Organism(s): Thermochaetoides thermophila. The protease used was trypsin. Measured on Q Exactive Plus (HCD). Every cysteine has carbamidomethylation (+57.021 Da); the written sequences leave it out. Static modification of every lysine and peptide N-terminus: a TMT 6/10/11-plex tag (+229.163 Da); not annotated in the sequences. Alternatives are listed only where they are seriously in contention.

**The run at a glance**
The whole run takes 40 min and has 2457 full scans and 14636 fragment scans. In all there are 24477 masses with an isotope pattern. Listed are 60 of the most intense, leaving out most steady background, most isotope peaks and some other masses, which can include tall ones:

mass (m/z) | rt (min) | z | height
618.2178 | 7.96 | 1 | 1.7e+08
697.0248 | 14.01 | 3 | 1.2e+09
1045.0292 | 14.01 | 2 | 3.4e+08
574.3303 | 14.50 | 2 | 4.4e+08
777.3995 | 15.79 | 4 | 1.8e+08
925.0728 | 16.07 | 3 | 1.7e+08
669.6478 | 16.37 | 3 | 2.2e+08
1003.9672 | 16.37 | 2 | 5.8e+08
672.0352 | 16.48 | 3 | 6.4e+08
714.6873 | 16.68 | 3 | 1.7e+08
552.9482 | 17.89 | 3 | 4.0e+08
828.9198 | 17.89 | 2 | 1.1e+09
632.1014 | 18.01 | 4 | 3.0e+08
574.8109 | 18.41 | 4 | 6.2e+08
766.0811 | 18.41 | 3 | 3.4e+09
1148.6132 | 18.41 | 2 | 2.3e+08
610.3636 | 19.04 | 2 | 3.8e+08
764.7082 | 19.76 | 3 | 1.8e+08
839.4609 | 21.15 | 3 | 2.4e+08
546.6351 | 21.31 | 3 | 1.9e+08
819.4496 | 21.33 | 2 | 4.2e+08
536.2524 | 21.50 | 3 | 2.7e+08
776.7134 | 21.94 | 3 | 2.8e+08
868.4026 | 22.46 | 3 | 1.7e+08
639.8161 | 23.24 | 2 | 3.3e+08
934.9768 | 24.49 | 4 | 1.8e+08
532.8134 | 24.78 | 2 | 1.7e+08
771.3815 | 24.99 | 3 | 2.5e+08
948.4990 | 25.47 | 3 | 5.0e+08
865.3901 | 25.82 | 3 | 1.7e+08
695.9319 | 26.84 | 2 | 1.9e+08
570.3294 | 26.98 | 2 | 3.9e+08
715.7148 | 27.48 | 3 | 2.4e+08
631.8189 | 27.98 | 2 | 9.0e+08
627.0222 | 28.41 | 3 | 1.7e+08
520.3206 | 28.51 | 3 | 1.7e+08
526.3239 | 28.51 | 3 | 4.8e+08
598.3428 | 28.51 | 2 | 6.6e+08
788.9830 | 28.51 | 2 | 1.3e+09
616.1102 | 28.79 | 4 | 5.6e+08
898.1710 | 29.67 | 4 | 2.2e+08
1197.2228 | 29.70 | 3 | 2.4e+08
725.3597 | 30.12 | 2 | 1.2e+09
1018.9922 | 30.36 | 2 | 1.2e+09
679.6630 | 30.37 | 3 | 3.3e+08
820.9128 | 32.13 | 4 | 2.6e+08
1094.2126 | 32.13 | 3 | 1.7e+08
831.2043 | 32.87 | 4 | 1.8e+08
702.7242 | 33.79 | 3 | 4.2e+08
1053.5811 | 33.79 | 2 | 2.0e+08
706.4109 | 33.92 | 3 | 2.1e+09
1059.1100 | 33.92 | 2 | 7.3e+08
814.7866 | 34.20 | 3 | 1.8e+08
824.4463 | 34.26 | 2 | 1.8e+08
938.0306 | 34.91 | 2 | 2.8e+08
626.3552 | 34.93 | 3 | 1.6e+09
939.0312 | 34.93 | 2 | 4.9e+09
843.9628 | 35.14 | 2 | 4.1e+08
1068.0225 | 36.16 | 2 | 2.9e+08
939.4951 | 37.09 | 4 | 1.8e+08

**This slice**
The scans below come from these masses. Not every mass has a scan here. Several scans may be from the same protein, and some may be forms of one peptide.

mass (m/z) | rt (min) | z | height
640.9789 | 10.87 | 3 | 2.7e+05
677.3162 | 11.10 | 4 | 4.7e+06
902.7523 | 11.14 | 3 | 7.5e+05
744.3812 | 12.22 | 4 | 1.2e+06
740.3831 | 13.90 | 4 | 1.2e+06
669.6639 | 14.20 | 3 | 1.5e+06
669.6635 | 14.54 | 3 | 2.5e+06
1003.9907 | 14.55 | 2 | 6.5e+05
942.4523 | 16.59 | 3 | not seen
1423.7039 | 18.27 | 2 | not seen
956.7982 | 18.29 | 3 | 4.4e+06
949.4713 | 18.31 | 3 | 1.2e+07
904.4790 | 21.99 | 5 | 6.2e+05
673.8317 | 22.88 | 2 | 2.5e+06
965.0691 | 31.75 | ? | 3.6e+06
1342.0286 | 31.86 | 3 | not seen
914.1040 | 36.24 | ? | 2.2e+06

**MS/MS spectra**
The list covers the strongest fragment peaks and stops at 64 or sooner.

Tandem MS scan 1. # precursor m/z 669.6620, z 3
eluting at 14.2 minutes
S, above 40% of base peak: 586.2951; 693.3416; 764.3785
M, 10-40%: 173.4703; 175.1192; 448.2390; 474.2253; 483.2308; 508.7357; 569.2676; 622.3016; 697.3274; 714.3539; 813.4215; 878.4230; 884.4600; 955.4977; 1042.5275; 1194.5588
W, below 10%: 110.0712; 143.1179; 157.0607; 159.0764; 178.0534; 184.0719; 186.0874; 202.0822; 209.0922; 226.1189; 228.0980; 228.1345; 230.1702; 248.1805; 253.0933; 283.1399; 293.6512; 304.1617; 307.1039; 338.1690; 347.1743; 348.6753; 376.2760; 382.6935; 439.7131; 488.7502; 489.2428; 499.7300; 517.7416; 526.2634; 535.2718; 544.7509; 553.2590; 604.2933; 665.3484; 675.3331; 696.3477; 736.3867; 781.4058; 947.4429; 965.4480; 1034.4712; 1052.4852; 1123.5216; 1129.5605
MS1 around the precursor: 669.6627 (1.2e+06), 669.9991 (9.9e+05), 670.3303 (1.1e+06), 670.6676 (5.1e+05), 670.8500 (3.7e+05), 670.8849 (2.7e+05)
Fragment assignments: y1 +R = 175.1192; y2 +E = 304.1617; y4 +GQ = 489.2428; y5 +P = 586.2951; y5 2+ = 293.6512; y6 +Q = 714.3539; y7 +V = 813.4215; y8 +A = 884.4600; y9 +A = 955.4977; y10 +S = 1042.5275; y11 +S = 1129.5605; b1 +W[Dioxidation] = 448.2390; b2 +S = 535.2718; b3 +S = 622.3016; b4 +A = 693.3416; b5 +A = 764.3785; b6 +N = 878.4230; b7 +S = 965.4480; b8 +S = 1052.4852; b9 +A = 1123.5216; b10 +A = 1194.5588; y5-NH3 = 569.2676; y6-H2O = 696.3477; y6-NH3 = 697.3274; y6-H2O 2+ = 348.6753; b3-H2O = 604.2933; b4-H2O = 675.3331; b7-H2O = 947.4429; b8-H2O = 1034.4712; a4 = 665.3484; a5 = 736.3867; int. SA = 159.0764; int. NS-H2O = 184.0719; int. AN = 186.0874; int. NS = 202.0822; int. QP = 226.1189; int. VQ = 228.1345; int. QPG = 283.1399; whole tag = 230.1702
Top candidate: W[Dioxidation]SSAANSSAAVQPGQER [0.90]
From: Ribosome biogenesis protein YTM1 (YTM1, G0SFB5, Chaetomium thermophilum)

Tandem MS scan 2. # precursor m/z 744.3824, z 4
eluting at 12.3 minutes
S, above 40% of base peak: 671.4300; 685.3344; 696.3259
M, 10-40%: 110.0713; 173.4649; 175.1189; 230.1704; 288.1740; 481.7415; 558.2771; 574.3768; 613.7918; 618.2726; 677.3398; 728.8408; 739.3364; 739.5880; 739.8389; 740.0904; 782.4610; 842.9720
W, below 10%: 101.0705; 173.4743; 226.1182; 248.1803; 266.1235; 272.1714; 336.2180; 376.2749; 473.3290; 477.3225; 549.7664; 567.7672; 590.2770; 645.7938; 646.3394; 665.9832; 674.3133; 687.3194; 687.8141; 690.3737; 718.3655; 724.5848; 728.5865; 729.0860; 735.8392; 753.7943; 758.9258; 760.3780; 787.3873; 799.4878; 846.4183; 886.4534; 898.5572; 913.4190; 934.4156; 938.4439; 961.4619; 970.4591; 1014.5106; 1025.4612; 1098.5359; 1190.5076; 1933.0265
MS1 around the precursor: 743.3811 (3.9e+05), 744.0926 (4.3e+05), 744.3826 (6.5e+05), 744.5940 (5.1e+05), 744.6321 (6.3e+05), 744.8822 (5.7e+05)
Fragment assignments: y1 +K = 376.2749; y2 +T = 477.3225; y3 +P = 574.3768; y4 +P = 671.4300; y4 2+ = 336.2180; y5 +Q = 799.4878; y6 +V = 898.5572; y11 2+ = 758.9258; y13 2+ +PA = 842.9720; b7 = 1025.4612; b9 2+ +HQ = 645.7938; b15 2+ = 970.4591; y5-NH3 = 782.4610; y15-NH3 = 1933.0265; b7-CH4SO = 961.4619; int. PQQQHV = 718.3655; Q immonium = 101.0705; H immonium = 110.0713; whole tag = 230.1704
Top candidate: QM[Oxidation]GM[Oxidation]TSQHQPAPQQQHVQPPTK [0.90]
From: 2,5-diamino-6-ribosylamino-4(3H)-pyrimidinone 5'-phosphate reductase (CTHT_0033310, G0S5K8, Chaetomium thermophilum)

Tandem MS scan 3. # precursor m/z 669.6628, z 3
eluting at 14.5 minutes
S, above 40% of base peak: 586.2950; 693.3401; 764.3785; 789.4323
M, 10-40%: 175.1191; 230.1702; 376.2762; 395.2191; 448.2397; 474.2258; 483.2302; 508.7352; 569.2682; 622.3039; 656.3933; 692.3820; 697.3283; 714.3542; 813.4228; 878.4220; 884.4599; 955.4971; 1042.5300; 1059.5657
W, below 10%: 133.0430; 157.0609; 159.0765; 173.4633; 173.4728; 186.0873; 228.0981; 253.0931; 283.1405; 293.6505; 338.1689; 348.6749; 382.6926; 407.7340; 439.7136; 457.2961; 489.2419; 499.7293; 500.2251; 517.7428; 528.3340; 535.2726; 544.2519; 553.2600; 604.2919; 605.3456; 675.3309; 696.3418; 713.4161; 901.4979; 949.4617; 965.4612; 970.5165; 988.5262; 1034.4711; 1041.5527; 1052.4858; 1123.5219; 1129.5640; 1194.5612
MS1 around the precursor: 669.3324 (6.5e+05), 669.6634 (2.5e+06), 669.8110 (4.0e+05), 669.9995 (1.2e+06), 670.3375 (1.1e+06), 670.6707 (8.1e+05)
The same precursor as scan 1 and at about the same time. Recurring here: scan 1's y5, y5 2+, y6, y7, y8, y9, y10 and y11.
Fragment assignments: y1 +R = 175.1191; y4 +GQE = 489.2419; y5 +P = 586.2950; y5 2+ = 293.6505; y6 +Q = 714.3542; y7 +V = 813.4228; y8 +A = 884.4599; y9 +A = 955.4971; y10 +S = 1042.5300; y11 +S = 1129.5640; b1 +W[Dioxidation] = 448.2397; b2 +S = 535.2726; b3 +S = 622.3039; b4 +A = 693.3401; b5 +A = 764.3785; b6 +N = 878.4220; b7 +S = 965.4612; b8 +S = 1052.4858; b9 +A = 1123.5219; b10 +A = 1194.5612; y5-NH3 = 569.2682; y6-H2O = 696.3418; y6-NH3 = 697.3283; y6-H2O 2+ = 348.6749; b3-H2O = 604.2919; b4-H2O = 675.3309; b8-H2O = 1034.4711; int. SA = 159.0765; int. AN = 186.0873; int. QPG = 283.1405; whole tag = 230.1702
Top candidate: W[Dioxidation]SSAANSSAAVQPGQER [0.90]
From: Ribosome biogenesis protein YTM1 (YTM1, G0SFB5, Chaetomium thermophilum)

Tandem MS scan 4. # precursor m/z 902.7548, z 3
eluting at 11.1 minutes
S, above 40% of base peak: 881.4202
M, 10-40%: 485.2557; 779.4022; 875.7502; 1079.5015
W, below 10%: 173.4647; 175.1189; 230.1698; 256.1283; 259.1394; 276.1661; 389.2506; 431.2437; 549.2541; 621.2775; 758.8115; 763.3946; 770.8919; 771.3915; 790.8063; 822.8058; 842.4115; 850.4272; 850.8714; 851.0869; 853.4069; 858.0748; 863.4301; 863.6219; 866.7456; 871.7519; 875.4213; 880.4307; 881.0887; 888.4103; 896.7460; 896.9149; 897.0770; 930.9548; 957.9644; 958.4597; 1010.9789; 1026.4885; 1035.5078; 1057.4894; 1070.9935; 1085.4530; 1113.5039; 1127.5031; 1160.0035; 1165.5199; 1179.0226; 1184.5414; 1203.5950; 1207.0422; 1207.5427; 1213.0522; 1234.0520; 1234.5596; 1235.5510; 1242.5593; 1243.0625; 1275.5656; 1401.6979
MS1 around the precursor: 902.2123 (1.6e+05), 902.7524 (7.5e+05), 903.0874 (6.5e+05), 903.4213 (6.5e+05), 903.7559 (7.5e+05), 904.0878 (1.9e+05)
Fragment assignments: y1 +R = 175.1189; y2 +T = 276.1661; y3 +I = 389.2506; y7 = 763.3946; y8 +S = 850.4272; y10 +GQ = 1035.5078; y12 +PA = 1203.5950; y14 +PT = 1401.6979; y15 2+ +R = 779.4022; y17 2+ +SD = 880.4307; y18 2+ +T = 930.9548; y19 2+ +C = 1010.9789; y20 2+ +H = 1079.5015; y22 2+ +GD = 1165.5199; b3 +M[Oxidation]GD = 549.2541; y2-NH3 = 259.1394; y15-NH3 2+ = 770.8919; y20-NH3 2+ = 1070.9935; b3-CH4SO = 485.2557; b8-CH4SO = 1085.4530; b21-H2O 2+ = 1207.0422; precursor-CH4SO 3+ = 881.4202; precursor-H2O 3+ = 896.7460; precursor-NH3 3+ = 897.0770; whole tag = 230.1698; y15-NH3 2+ 13C = 771.3915; b21-H2O 2+ 13C = 1207.5427
Top candidate: M[Oxidation]GDHCTSDRPTPAGQSSTGEITR [0.99]
From: Dienelactone hydrolase domain-containing protein (CTHT_0051420, G0SDD7, Chaetomium thermophilum)

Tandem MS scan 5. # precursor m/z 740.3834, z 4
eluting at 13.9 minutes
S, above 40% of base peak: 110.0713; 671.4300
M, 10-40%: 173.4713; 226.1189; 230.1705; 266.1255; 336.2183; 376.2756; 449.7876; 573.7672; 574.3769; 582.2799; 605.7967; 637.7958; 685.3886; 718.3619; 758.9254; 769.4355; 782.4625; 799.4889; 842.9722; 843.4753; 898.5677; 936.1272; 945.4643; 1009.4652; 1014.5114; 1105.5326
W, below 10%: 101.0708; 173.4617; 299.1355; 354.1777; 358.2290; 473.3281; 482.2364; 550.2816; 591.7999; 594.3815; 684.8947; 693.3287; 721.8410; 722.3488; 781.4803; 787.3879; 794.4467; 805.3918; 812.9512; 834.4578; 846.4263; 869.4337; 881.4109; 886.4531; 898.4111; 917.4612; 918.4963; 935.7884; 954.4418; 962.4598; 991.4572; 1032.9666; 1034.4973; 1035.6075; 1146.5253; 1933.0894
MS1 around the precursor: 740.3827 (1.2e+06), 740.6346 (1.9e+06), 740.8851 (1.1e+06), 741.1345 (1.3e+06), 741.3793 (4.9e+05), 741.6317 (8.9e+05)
Compared with scan 2, the neutral mass is about 16.00 Da lighter. The peaks in common include scan 2's y1, y3, y4, y4 2+, y5, y11 2+ and y13 2+. Shifted by that mass, divided by the ion's charge: scan 2's b7 to 1009.4652, b9 2+ to 637.7958, b15 2+ to 962.4598.
Fragment assignments: y1 +K = 376.2756; y3 +PT = 574.3769; y4 +P = 671.4300; y4 2+ = 336.2183; y5 +Q = 799.4889; y6 2+ +V = 449.7876; y7 +H = 1035.6075; y11 2+ = 758.9254; y12 2+ +A = 794.4467; y13 2+ +P = 842.9722; b1 +Q = 358.2290; b4 +M[Oxidation]GM = 693.3287; b6 +TS = 881.4109; b7 +Q = 1009.4652; b8 +H = 1146.5253; b8 2+ = 573.7672; b9 2+ +Q = 637.7958; b11 2+ +PA = 721.8410; b15 2+ = 962.4598; y5-H2O = 781.4803; y5-NH3 = 782.4625; y13-NH3 2+ = 834.4578; b7-CH4SO = 945.4643; b7-H2O = 991.4572; int. QP = 226.1189; int. QH = 266.1255; int. PQQ = 354.1777; int. PQQQ = 482.2364; int. PQQQHV = 718.3619; Q immonium = 101.0708; H immonium = 110.0713; whole tag = 230.1705; b11 2+ 13C = 722.3488; y13 2+ 13C = 843.4753
Top candidate: QM[Oxidation]GMTSQHQPAPQQQHVQPPTK [0.50] / QMGM[Oxidation]TSQHQPAPQQQHVQPPTK [0.45]
From: 2,5-diamino-6-ribosylamino-4(3H)-pyrimidinone 5'-phosphate reductase (CTHT_0033310, G0S5K8, Chaetomium thermophilum)

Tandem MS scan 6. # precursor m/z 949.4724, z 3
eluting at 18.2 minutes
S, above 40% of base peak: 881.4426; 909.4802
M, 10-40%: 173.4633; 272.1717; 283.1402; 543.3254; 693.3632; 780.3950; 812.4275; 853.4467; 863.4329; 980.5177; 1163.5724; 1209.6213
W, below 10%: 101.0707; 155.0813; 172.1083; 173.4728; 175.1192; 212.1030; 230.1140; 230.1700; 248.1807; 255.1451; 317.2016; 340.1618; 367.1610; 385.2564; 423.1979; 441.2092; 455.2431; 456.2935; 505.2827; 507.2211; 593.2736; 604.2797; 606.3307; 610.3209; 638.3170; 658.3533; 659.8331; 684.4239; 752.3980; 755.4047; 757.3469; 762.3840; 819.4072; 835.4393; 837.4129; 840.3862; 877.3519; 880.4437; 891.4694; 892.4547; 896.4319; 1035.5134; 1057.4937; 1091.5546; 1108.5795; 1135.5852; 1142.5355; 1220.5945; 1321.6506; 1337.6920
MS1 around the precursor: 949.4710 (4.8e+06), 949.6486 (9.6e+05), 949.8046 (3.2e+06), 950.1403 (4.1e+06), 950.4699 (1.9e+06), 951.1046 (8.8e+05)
Fragment assignments: y1 +R = 175.1192; y2 +P = 272.1717; y3 +L = 385.2564; y4 +A = 456.2935; y5 +S = 543.3254; y6 +D = 658.3533; y7 +P = 755.4047; y8 +G = 812.4275; y9 +P = 909.4802; y9 2+ = 455.2431; y10 +A = 980.5177; y11 +Q = 1108.5795; y12 +T = 1209.6213; y13 +Q = 1337.6920; b1 +S = 317.2016; b3 +ST = 505.2827; b4 +T = 606.3307; b5 +S = 693.3632; b6 +S = 780.3950; b7 +T = 881.4426; b9 +PG = 1035.5134; b10 +Q = 1163.5724; b11 +G = 1220.5945; b12 +T = 1321.6506; y2-NH3 = 255.1451; y9-H2O = 891.4694; y9-NH3 = 892.4547; y11-NH3 = 1091.5546; b6-H2O = 762.3840; b7-H2O = 863.4329; a6 = 752.3980; a7 = 853.4467; a10 = 1135.5852; int. PG = 155.0813; int. TQ-H2O = 212.1030; int. TQ = 230.1140; int. PGQ = 283.1402; int. PGQG = 340.1618; int. PGPD = 367.1610; int. PGQGT = 441.2092; Q immonium = 101.0707; whole tag = 230.1700
Top candidate: SSTTSSTPGQGTSTQTQAPGPDSALPR [0.99]
From: Ubiquitin-like domain-containing protein (CTHT_0068080, G0SGZ2, Chaetomium thermophilum)

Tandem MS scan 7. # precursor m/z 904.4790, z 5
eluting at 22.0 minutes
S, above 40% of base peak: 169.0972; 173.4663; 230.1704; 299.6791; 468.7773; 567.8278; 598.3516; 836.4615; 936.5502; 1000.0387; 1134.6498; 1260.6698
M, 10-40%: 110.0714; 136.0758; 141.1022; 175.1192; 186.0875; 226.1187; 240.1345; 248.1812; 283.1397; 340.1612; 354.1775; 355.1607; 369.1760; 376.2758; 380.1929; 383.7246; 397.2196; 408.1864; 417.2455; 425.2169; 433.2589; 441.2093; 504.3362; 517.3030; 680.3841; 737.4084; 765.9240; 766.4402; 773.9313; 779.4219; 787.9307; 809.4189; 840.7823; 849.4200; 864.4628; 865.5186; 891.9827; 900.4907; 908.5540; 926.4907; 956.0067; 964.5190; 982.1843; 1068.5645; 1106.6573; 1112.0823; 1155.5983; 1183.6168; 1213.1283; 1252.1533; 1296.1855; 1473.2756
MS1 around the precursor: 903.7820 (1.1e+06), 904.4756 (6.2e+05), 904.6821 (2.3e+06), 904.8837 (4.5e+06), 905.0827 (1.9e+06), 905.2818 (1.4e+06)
Fragment assignments: y1 +R = 175.1192; y3 +LE = 417.2455; y14 2+ = 900.4907; y17 2+ +HAQ = 1068.5645; y18 2+ +S = 1112.0823; y19 2+ +S = 1155.5983; b3 +RPD = 598.3516; b3 2+ = 299.6791; b5 +PA = 766.4402; b5 2+ = 383.7246; b6 +V = 865.5186; b6 2+ = 433.2589; b7 +A = 936.5502; b7 2+ = 468.7773; b8 2+ +P = 517.3030; b9 +T = 1134.6498; b9 2+ = 567.8278; b11 2+ +PQ = 680.3841; b12 2+ +N = 737.4084; b13 2+ +T = 787.9307; b14 2+ +P = 836.4615; b17 2+ +ANA = 964.5190; b18 2+ +A = 1000.0387; b23 2+ = 1260.6698; b23 3+ = 840.7823; b24 2+ +A = 1296.1855; b24 3+ = 864.4628; b27 3+ +QQP = 982.1843; y14-NH3 2+ = 891.9827; b13-NH3 2+ = 779.4219; b17-NH3 2+ = 956.0067; b22-NH3 2+ = 1183.6168; b23-NH3 2+ = 1252.1533; a7 = 908.5540; a9 = 1106.6573; int. PA-CO = 141.1022; int. PA = 169.0972; int. AN = 186.0875; int. PQ = 226.1187; int. AAP = 240.1345; int. PAN = 283.1397; int. PQN = 340.1612; int. QQP = 354.1775; int. ISSH = 425.2169; int. TPQN = 441.2093; H immonium = 110.0714; whole tag = 230.1704
Top candidate: RPDPAVAPTPQNTPANAAPISSHAQQPGVASIKEEDLER [0.99]
From: Putative nucleosome assembly protein (CTHT_0028090, G0S7G8, Chaetomium thermophilum)

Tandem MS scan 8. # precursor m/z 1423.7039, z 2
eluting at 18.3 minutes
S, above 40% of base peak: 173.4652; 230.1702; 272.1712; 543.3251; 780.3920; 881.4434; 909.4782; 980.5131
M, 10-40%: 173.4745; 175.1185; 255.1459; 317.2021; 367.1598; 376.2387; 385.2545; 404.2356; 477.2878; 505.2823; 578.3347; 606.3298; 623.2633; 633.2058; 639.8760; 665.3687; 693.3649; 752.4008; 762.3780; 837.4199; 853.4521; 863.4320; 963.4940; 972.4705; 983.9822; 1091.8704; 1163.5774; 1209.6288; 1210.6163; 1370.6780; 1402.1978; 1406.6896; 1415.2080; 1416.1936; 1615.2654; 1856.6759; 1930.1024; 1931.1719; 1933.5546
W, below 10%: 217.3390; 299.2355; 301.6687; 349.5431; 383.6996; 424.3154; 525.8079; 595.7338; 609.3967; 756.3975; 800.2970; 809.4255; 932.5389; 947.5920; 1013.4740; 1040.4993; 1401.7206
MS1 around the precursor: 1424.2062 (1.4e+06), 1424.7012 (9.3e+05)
The same neutral mass as scan 6, at another charge and at about the same time. The peaks in common include that scan's b10, y1, y2, y3, y5, y9, y10 and y12.
Fragment assignments: y1 +R = 175.1185; y2 +P = 272.1712; y3 +L = 385.2545; y5 +SA = 543.3251; y9 = 909.4782; y10 +A = 980.5131; y12 +TQ = 1209.6288; b1 +S = 317.2021; b2 +S = 404.2356; b3 +T = 505.2823; b4 +T = 606.3298; b5 +S = 693.3649; b6 +S = 780.3920; b7 +T = 881.4434; b10 +PGQ = 1163.5774; y2-NH3 = 255.1459; y10-NH3 = 963.4940; b6-H2O = 762.3780; b7-H2O = 863.4320; a2 = 376.2387; a3 = 477.2878; a4 = 578.3347; a5 = 665.3687; a6 = 752.4008; a7 = 853.4521; precursor-NH3 2+ = 1415.2080; int. PGPD = 367.1598; whole tag = 230.1702
Top candidate: SSTTSSTPGQGTSTQTQAPGPDSALPR [0.99]
From: Ubiquitin-like domain-containing protein (CTHT_0068080, G0SGZ2, Chaetomium thermophilum)

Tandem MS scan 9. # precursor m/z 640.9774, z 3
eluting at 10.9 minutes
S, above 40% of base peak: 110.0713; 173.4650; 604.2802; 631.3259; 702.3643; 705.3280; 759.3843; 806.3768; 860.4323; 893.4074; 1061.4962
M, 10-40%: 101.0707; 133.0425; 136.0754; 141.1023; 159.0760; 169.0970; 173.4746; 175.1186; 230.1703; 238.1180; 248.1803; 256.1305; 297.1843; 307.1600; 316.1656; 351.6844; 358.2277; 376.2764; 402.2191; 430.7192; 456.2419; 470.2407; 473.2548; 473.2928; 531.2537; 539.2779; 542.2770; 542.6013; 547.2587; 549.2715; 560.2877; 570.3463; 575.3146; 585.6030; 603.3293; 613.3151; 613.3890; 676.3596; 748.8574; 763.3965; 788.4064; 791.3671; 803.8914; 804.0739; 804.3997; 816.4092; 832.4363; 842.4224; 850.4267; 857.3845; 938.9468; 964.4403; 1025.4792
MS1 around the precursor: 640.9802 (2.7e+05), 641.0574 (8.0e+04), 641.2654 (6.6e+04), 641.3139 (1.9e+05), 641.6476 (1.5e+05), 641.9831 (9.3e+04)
Fragment assignments: y1 +R = 175.1186; y7 = 547.2587; y8 +G = 604.2802; y9 +T = 705.3280; y10 +T = 806.3768; y11 +S = 893.4074; y12 +A = 964.4403; y13 +P = 1061.4962; y13 2+ = 531.2537; b2 +DG = 402.2191; b3 +A = 473.2548; b4 +S = 560.2877; b5 +A = 631.3259; b6 +A = 702.3643; b7 +G = 759.3843; b8 +T = 860.4323; b4-H2O = 542.2770; b5-H2O = 613.3151; b8-H2O = 842.4224; a5 = 603.3293; a8 = 832.4363; int. PA-CO = 141.1023; int. AS = 159.0760; int. PA = 169.0970; int. GTP-H2O = 238.1180; int. GTP = 256.1305; whole tag = 230.1703
Top candidate: DGASAAGTPASTTGGGGGGSR [0.99]
From: Chromatin modification-related protein EAF6 (CTHT_0056650, G0SCB7, Chaetomium thermophilum)

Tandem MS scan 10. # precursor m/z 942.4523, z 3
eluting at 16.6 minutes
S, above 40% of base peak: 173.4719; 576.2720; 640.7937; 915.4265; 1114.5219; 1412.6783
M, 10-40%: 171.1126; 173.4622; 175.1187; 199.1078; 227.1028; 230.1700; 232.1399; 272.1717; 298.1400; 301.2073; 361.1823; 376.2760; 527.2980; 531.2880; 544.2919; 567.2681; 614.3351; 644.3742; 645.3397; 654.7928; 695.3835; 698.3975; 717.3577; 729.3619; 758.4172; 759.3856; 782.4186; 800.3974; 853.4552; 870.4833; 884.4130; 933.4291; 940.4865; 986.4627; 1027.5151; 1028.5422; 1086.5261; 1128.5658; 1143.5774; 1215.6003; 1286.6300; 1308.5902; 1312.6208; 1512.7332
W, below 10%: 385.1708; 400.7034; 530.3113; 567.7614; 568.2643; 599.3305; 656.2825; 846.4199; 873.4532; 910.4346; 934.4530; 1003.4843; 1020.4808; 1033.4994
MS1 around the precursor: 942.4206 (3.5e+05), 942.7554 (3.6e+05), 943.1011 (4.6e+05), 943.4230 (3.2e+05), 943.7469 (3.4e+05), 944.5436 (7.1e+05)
Fragment assignments: y1 +R = 175.1187; y2 +P = 272.1717; y7 = 695.3835; y8 +S = 782.4186; y9 +A = 853.4552; y10 +S = 940.4865; y11 +S = 1027.5151; y12 +T = 1128.5658; y13 +S = 1215.6003; y14 +A = 1286.6300; y16 +PE = 1512.7332; b1 +A = 301.2073; b3 +PE = 527.2980; b4 +S = 614.3351; b5 +D = 729.3619; b6 +A = 800.3974; b7 +D = 915.4265; b8 +A = 986.4627; b9 +Q = 1114.5219; b11 +PT = 1312.6208; a9 = 1086.5261; precursor 2+ = 1412.6783; int. PEA = 298.1400; int. PEAS = 385.1708; whole tag = 230.1700
Top candidate: APESDADAQPTPEASTSSASPAPSAPR with an M+1 precursor [0.99]
From: Dienelactone hydrolase domain-containing protein (CTHT_0051420, G0SDD7, Chaetomium thermophilum)

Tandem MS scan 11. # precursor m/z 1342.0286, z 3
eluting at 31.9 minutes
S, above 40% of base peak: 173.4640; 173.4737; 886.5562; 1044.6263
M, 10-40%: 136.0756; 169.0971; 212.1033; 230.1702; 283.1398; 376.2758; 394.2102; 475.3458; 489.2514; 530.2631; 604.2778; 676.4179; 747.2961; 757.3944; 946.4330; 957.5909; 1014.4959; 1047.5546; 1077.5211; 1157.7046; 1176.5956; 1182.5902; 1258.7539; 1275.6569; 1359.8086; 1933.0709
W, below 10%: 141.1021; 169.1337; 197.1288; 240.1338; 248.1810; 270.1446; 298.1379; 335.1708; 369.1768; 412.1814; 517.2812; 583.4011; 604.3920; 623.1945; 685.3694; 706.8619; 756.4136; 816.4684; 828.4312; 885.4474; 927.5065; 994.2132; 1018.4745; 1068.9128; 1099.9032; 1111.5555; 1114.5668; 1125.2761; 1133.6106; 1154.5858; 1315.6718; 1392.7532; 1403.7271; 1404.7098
Fragment assignments: y1 +K = 376.2758; y2 +V = 475.3458; y4 +SN = 676.4179; y6 +PI = 886.5562; y7 +A = 957.5909; y8 +S = 1044.6263; y9 +I = 1157.7046; y10 +T = 1258.7539; y11 +T = 1359.8086; b3 +SGD = 489.2514; b4 +N[Deamidated] = 604.2778; b9 = 1077.5211; b10 +V = 1176.5956; b11 +V = 1275.6569; b12 +Q = 1403.7271; b8-H2O = 946.4330; int. AP-CO = 141.1021; int. AP = 169.0971; int. NP = 212.1033; int. PNA = 283.1398; int. AENP = 412.1814; Y immonium = 136.0756; whole tag = 230.1702
Top candidate: SGDN[Deamidated]GTTTLVVQSAENPNAEGYDITTISAPISNVK with an M+1 precursor [0.90]
From: Chromatin modification-related protein EAF6 (CTHT_0056650, G0SCB7, Chaetomium thermophilum)

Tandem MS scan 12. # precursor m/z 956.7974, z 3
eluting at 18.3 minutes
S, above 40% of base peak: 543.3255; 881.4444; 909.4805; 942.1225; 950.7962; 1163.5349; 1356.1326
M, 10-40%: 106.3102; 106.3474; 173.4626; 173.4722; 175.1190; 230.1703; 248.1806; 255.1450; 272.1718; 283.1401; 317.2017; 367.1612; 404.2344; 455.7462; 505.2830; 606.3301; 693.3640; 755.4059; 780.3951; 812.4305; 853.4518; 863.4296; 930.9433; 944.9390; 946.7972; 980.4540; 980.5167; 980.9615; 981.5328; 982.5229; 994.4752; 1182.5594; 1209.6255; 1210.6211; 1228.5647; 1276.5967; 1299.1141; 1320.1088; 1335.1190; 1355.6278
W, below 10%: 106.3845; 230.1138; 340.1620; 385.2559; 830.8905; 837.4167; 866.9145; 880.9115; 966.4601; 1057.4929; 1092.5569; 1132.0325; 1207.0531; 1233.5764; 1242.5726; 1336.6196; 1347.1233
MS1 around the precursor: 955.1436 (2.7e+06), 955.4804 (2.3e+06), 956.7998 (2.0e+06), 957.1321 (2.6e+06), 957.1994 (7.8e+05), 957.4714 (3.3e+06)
Fragment assignments: -
Top candidate: no confident match

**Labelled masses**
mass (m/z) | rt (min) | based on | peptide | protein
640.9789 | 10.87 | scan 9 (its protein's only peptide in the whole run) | DGASAAGTPASTTGGGGGGSR | Chromatin modification-related protein EAF6 (G0SCB7) (rests on one peptide)
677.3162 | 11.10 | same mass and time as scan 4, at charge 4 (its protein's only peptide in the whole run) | M[Oxidation]GDHCTSDRPTPAGQSSTGEITR | Dienelactone hydrolase domain-containing protein (G0SDD7) (rests on one peptide)
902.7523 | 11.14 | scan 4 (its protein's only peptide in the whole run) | M[Oxidation]GDHCTSDRPTPAGQSSTGEITR | Dienelactone hydrolase domain-containing protein (G0SDD7) (rests on one peptide)
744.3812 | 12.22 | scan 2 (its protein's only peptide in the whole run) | QM[Oxidation]GM[Oxidation]TSQHQPAPQQQHVQPPTK | 2,5-diamino-6-ribosylamino-4(3H)-pyrimidinone 5'-phosphate reductase (G0S5K8) (rests on one peptide)
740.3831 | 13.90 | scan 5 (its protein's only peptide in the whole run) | QM[Oxidation]GMTSQHQPAPQQQHVQPPTK (site uncertain) | 2,5-diamino-6-ribosylamino-4(3H)-pyrimidinone 5'-phosphate reductase (G0S5K8) (rests on one peptide)
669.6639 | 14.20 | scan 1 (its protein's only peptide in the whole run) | W[Dioxidation]SSAANSSAAVQPGQER | YTM1 (rests on one peptide)
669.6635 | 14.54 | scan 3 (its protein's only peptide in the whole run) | W[Dioxidation]SSAANSSAAVQPGQER | YTM1 (rests on one peptide)
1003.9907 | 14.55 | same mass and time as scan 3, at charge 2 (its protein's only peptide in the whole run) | W[Dioxidation]SSAANSSAAVQPGQER | YTM1 (rests on one peptide)
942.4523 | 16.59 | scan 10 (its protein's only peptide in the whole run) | APESDADAQPTPEASTSSASPAPSAPR with an M+1 precursor | Dienelactone hydrolase domain-containing protein (G0SDD7) (rests on one peptide)
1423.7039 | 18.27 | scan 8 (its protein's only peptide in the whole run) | SSTTSSTPGQGTSTQTQAPGPDSALPR | Ubiquitin-like domain-containing protein (G0SGZ2) (rests on one peptide)
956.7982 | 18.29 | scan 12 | unknown | -
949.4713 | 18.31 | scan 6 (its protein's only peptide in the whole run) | SSTTSSTPGQGTSTQTQAPGPDSALPR | Ubiquitin-like domain-containing protein (G0SGZ2) (rests on one peptide)
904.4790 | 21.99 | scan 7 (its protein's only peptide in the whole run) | RPDPAVAPTPQNTPANAAPISSHAQQPGVASIKEEDLER | Putative nucleosome assembly protein (G0S7G8) (rests on one peptide)
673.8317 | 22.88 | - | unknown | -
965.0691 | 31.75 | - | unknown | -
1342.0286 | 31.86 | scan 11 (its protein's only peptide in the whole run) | SGDN[Deamidated]GTTTLVVQSAENPNAEGYDITTISAPISNVK with an M+1 precursor | Chromatin modification-related protein EAF6 (G0SCB7) (rests on one peptide)
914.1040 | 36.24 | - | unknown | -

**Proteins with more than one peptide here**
- Scans 4 and 10: 2 peptides of Dienelactone hydrolase domain-containing protein (CTHT_0051420, G0SDD7, Chaetomium thermophilum). These scans cover residues 10-59 of its 339 residues.
- Scans 9 and 11: 2 peptides of Chromatin modification-related protein EAF6 (CTHT_0056650, G0SCB7, Chaetomium thermophilum). These scans cover residues 154-174 and 281-315 of its 908 residues.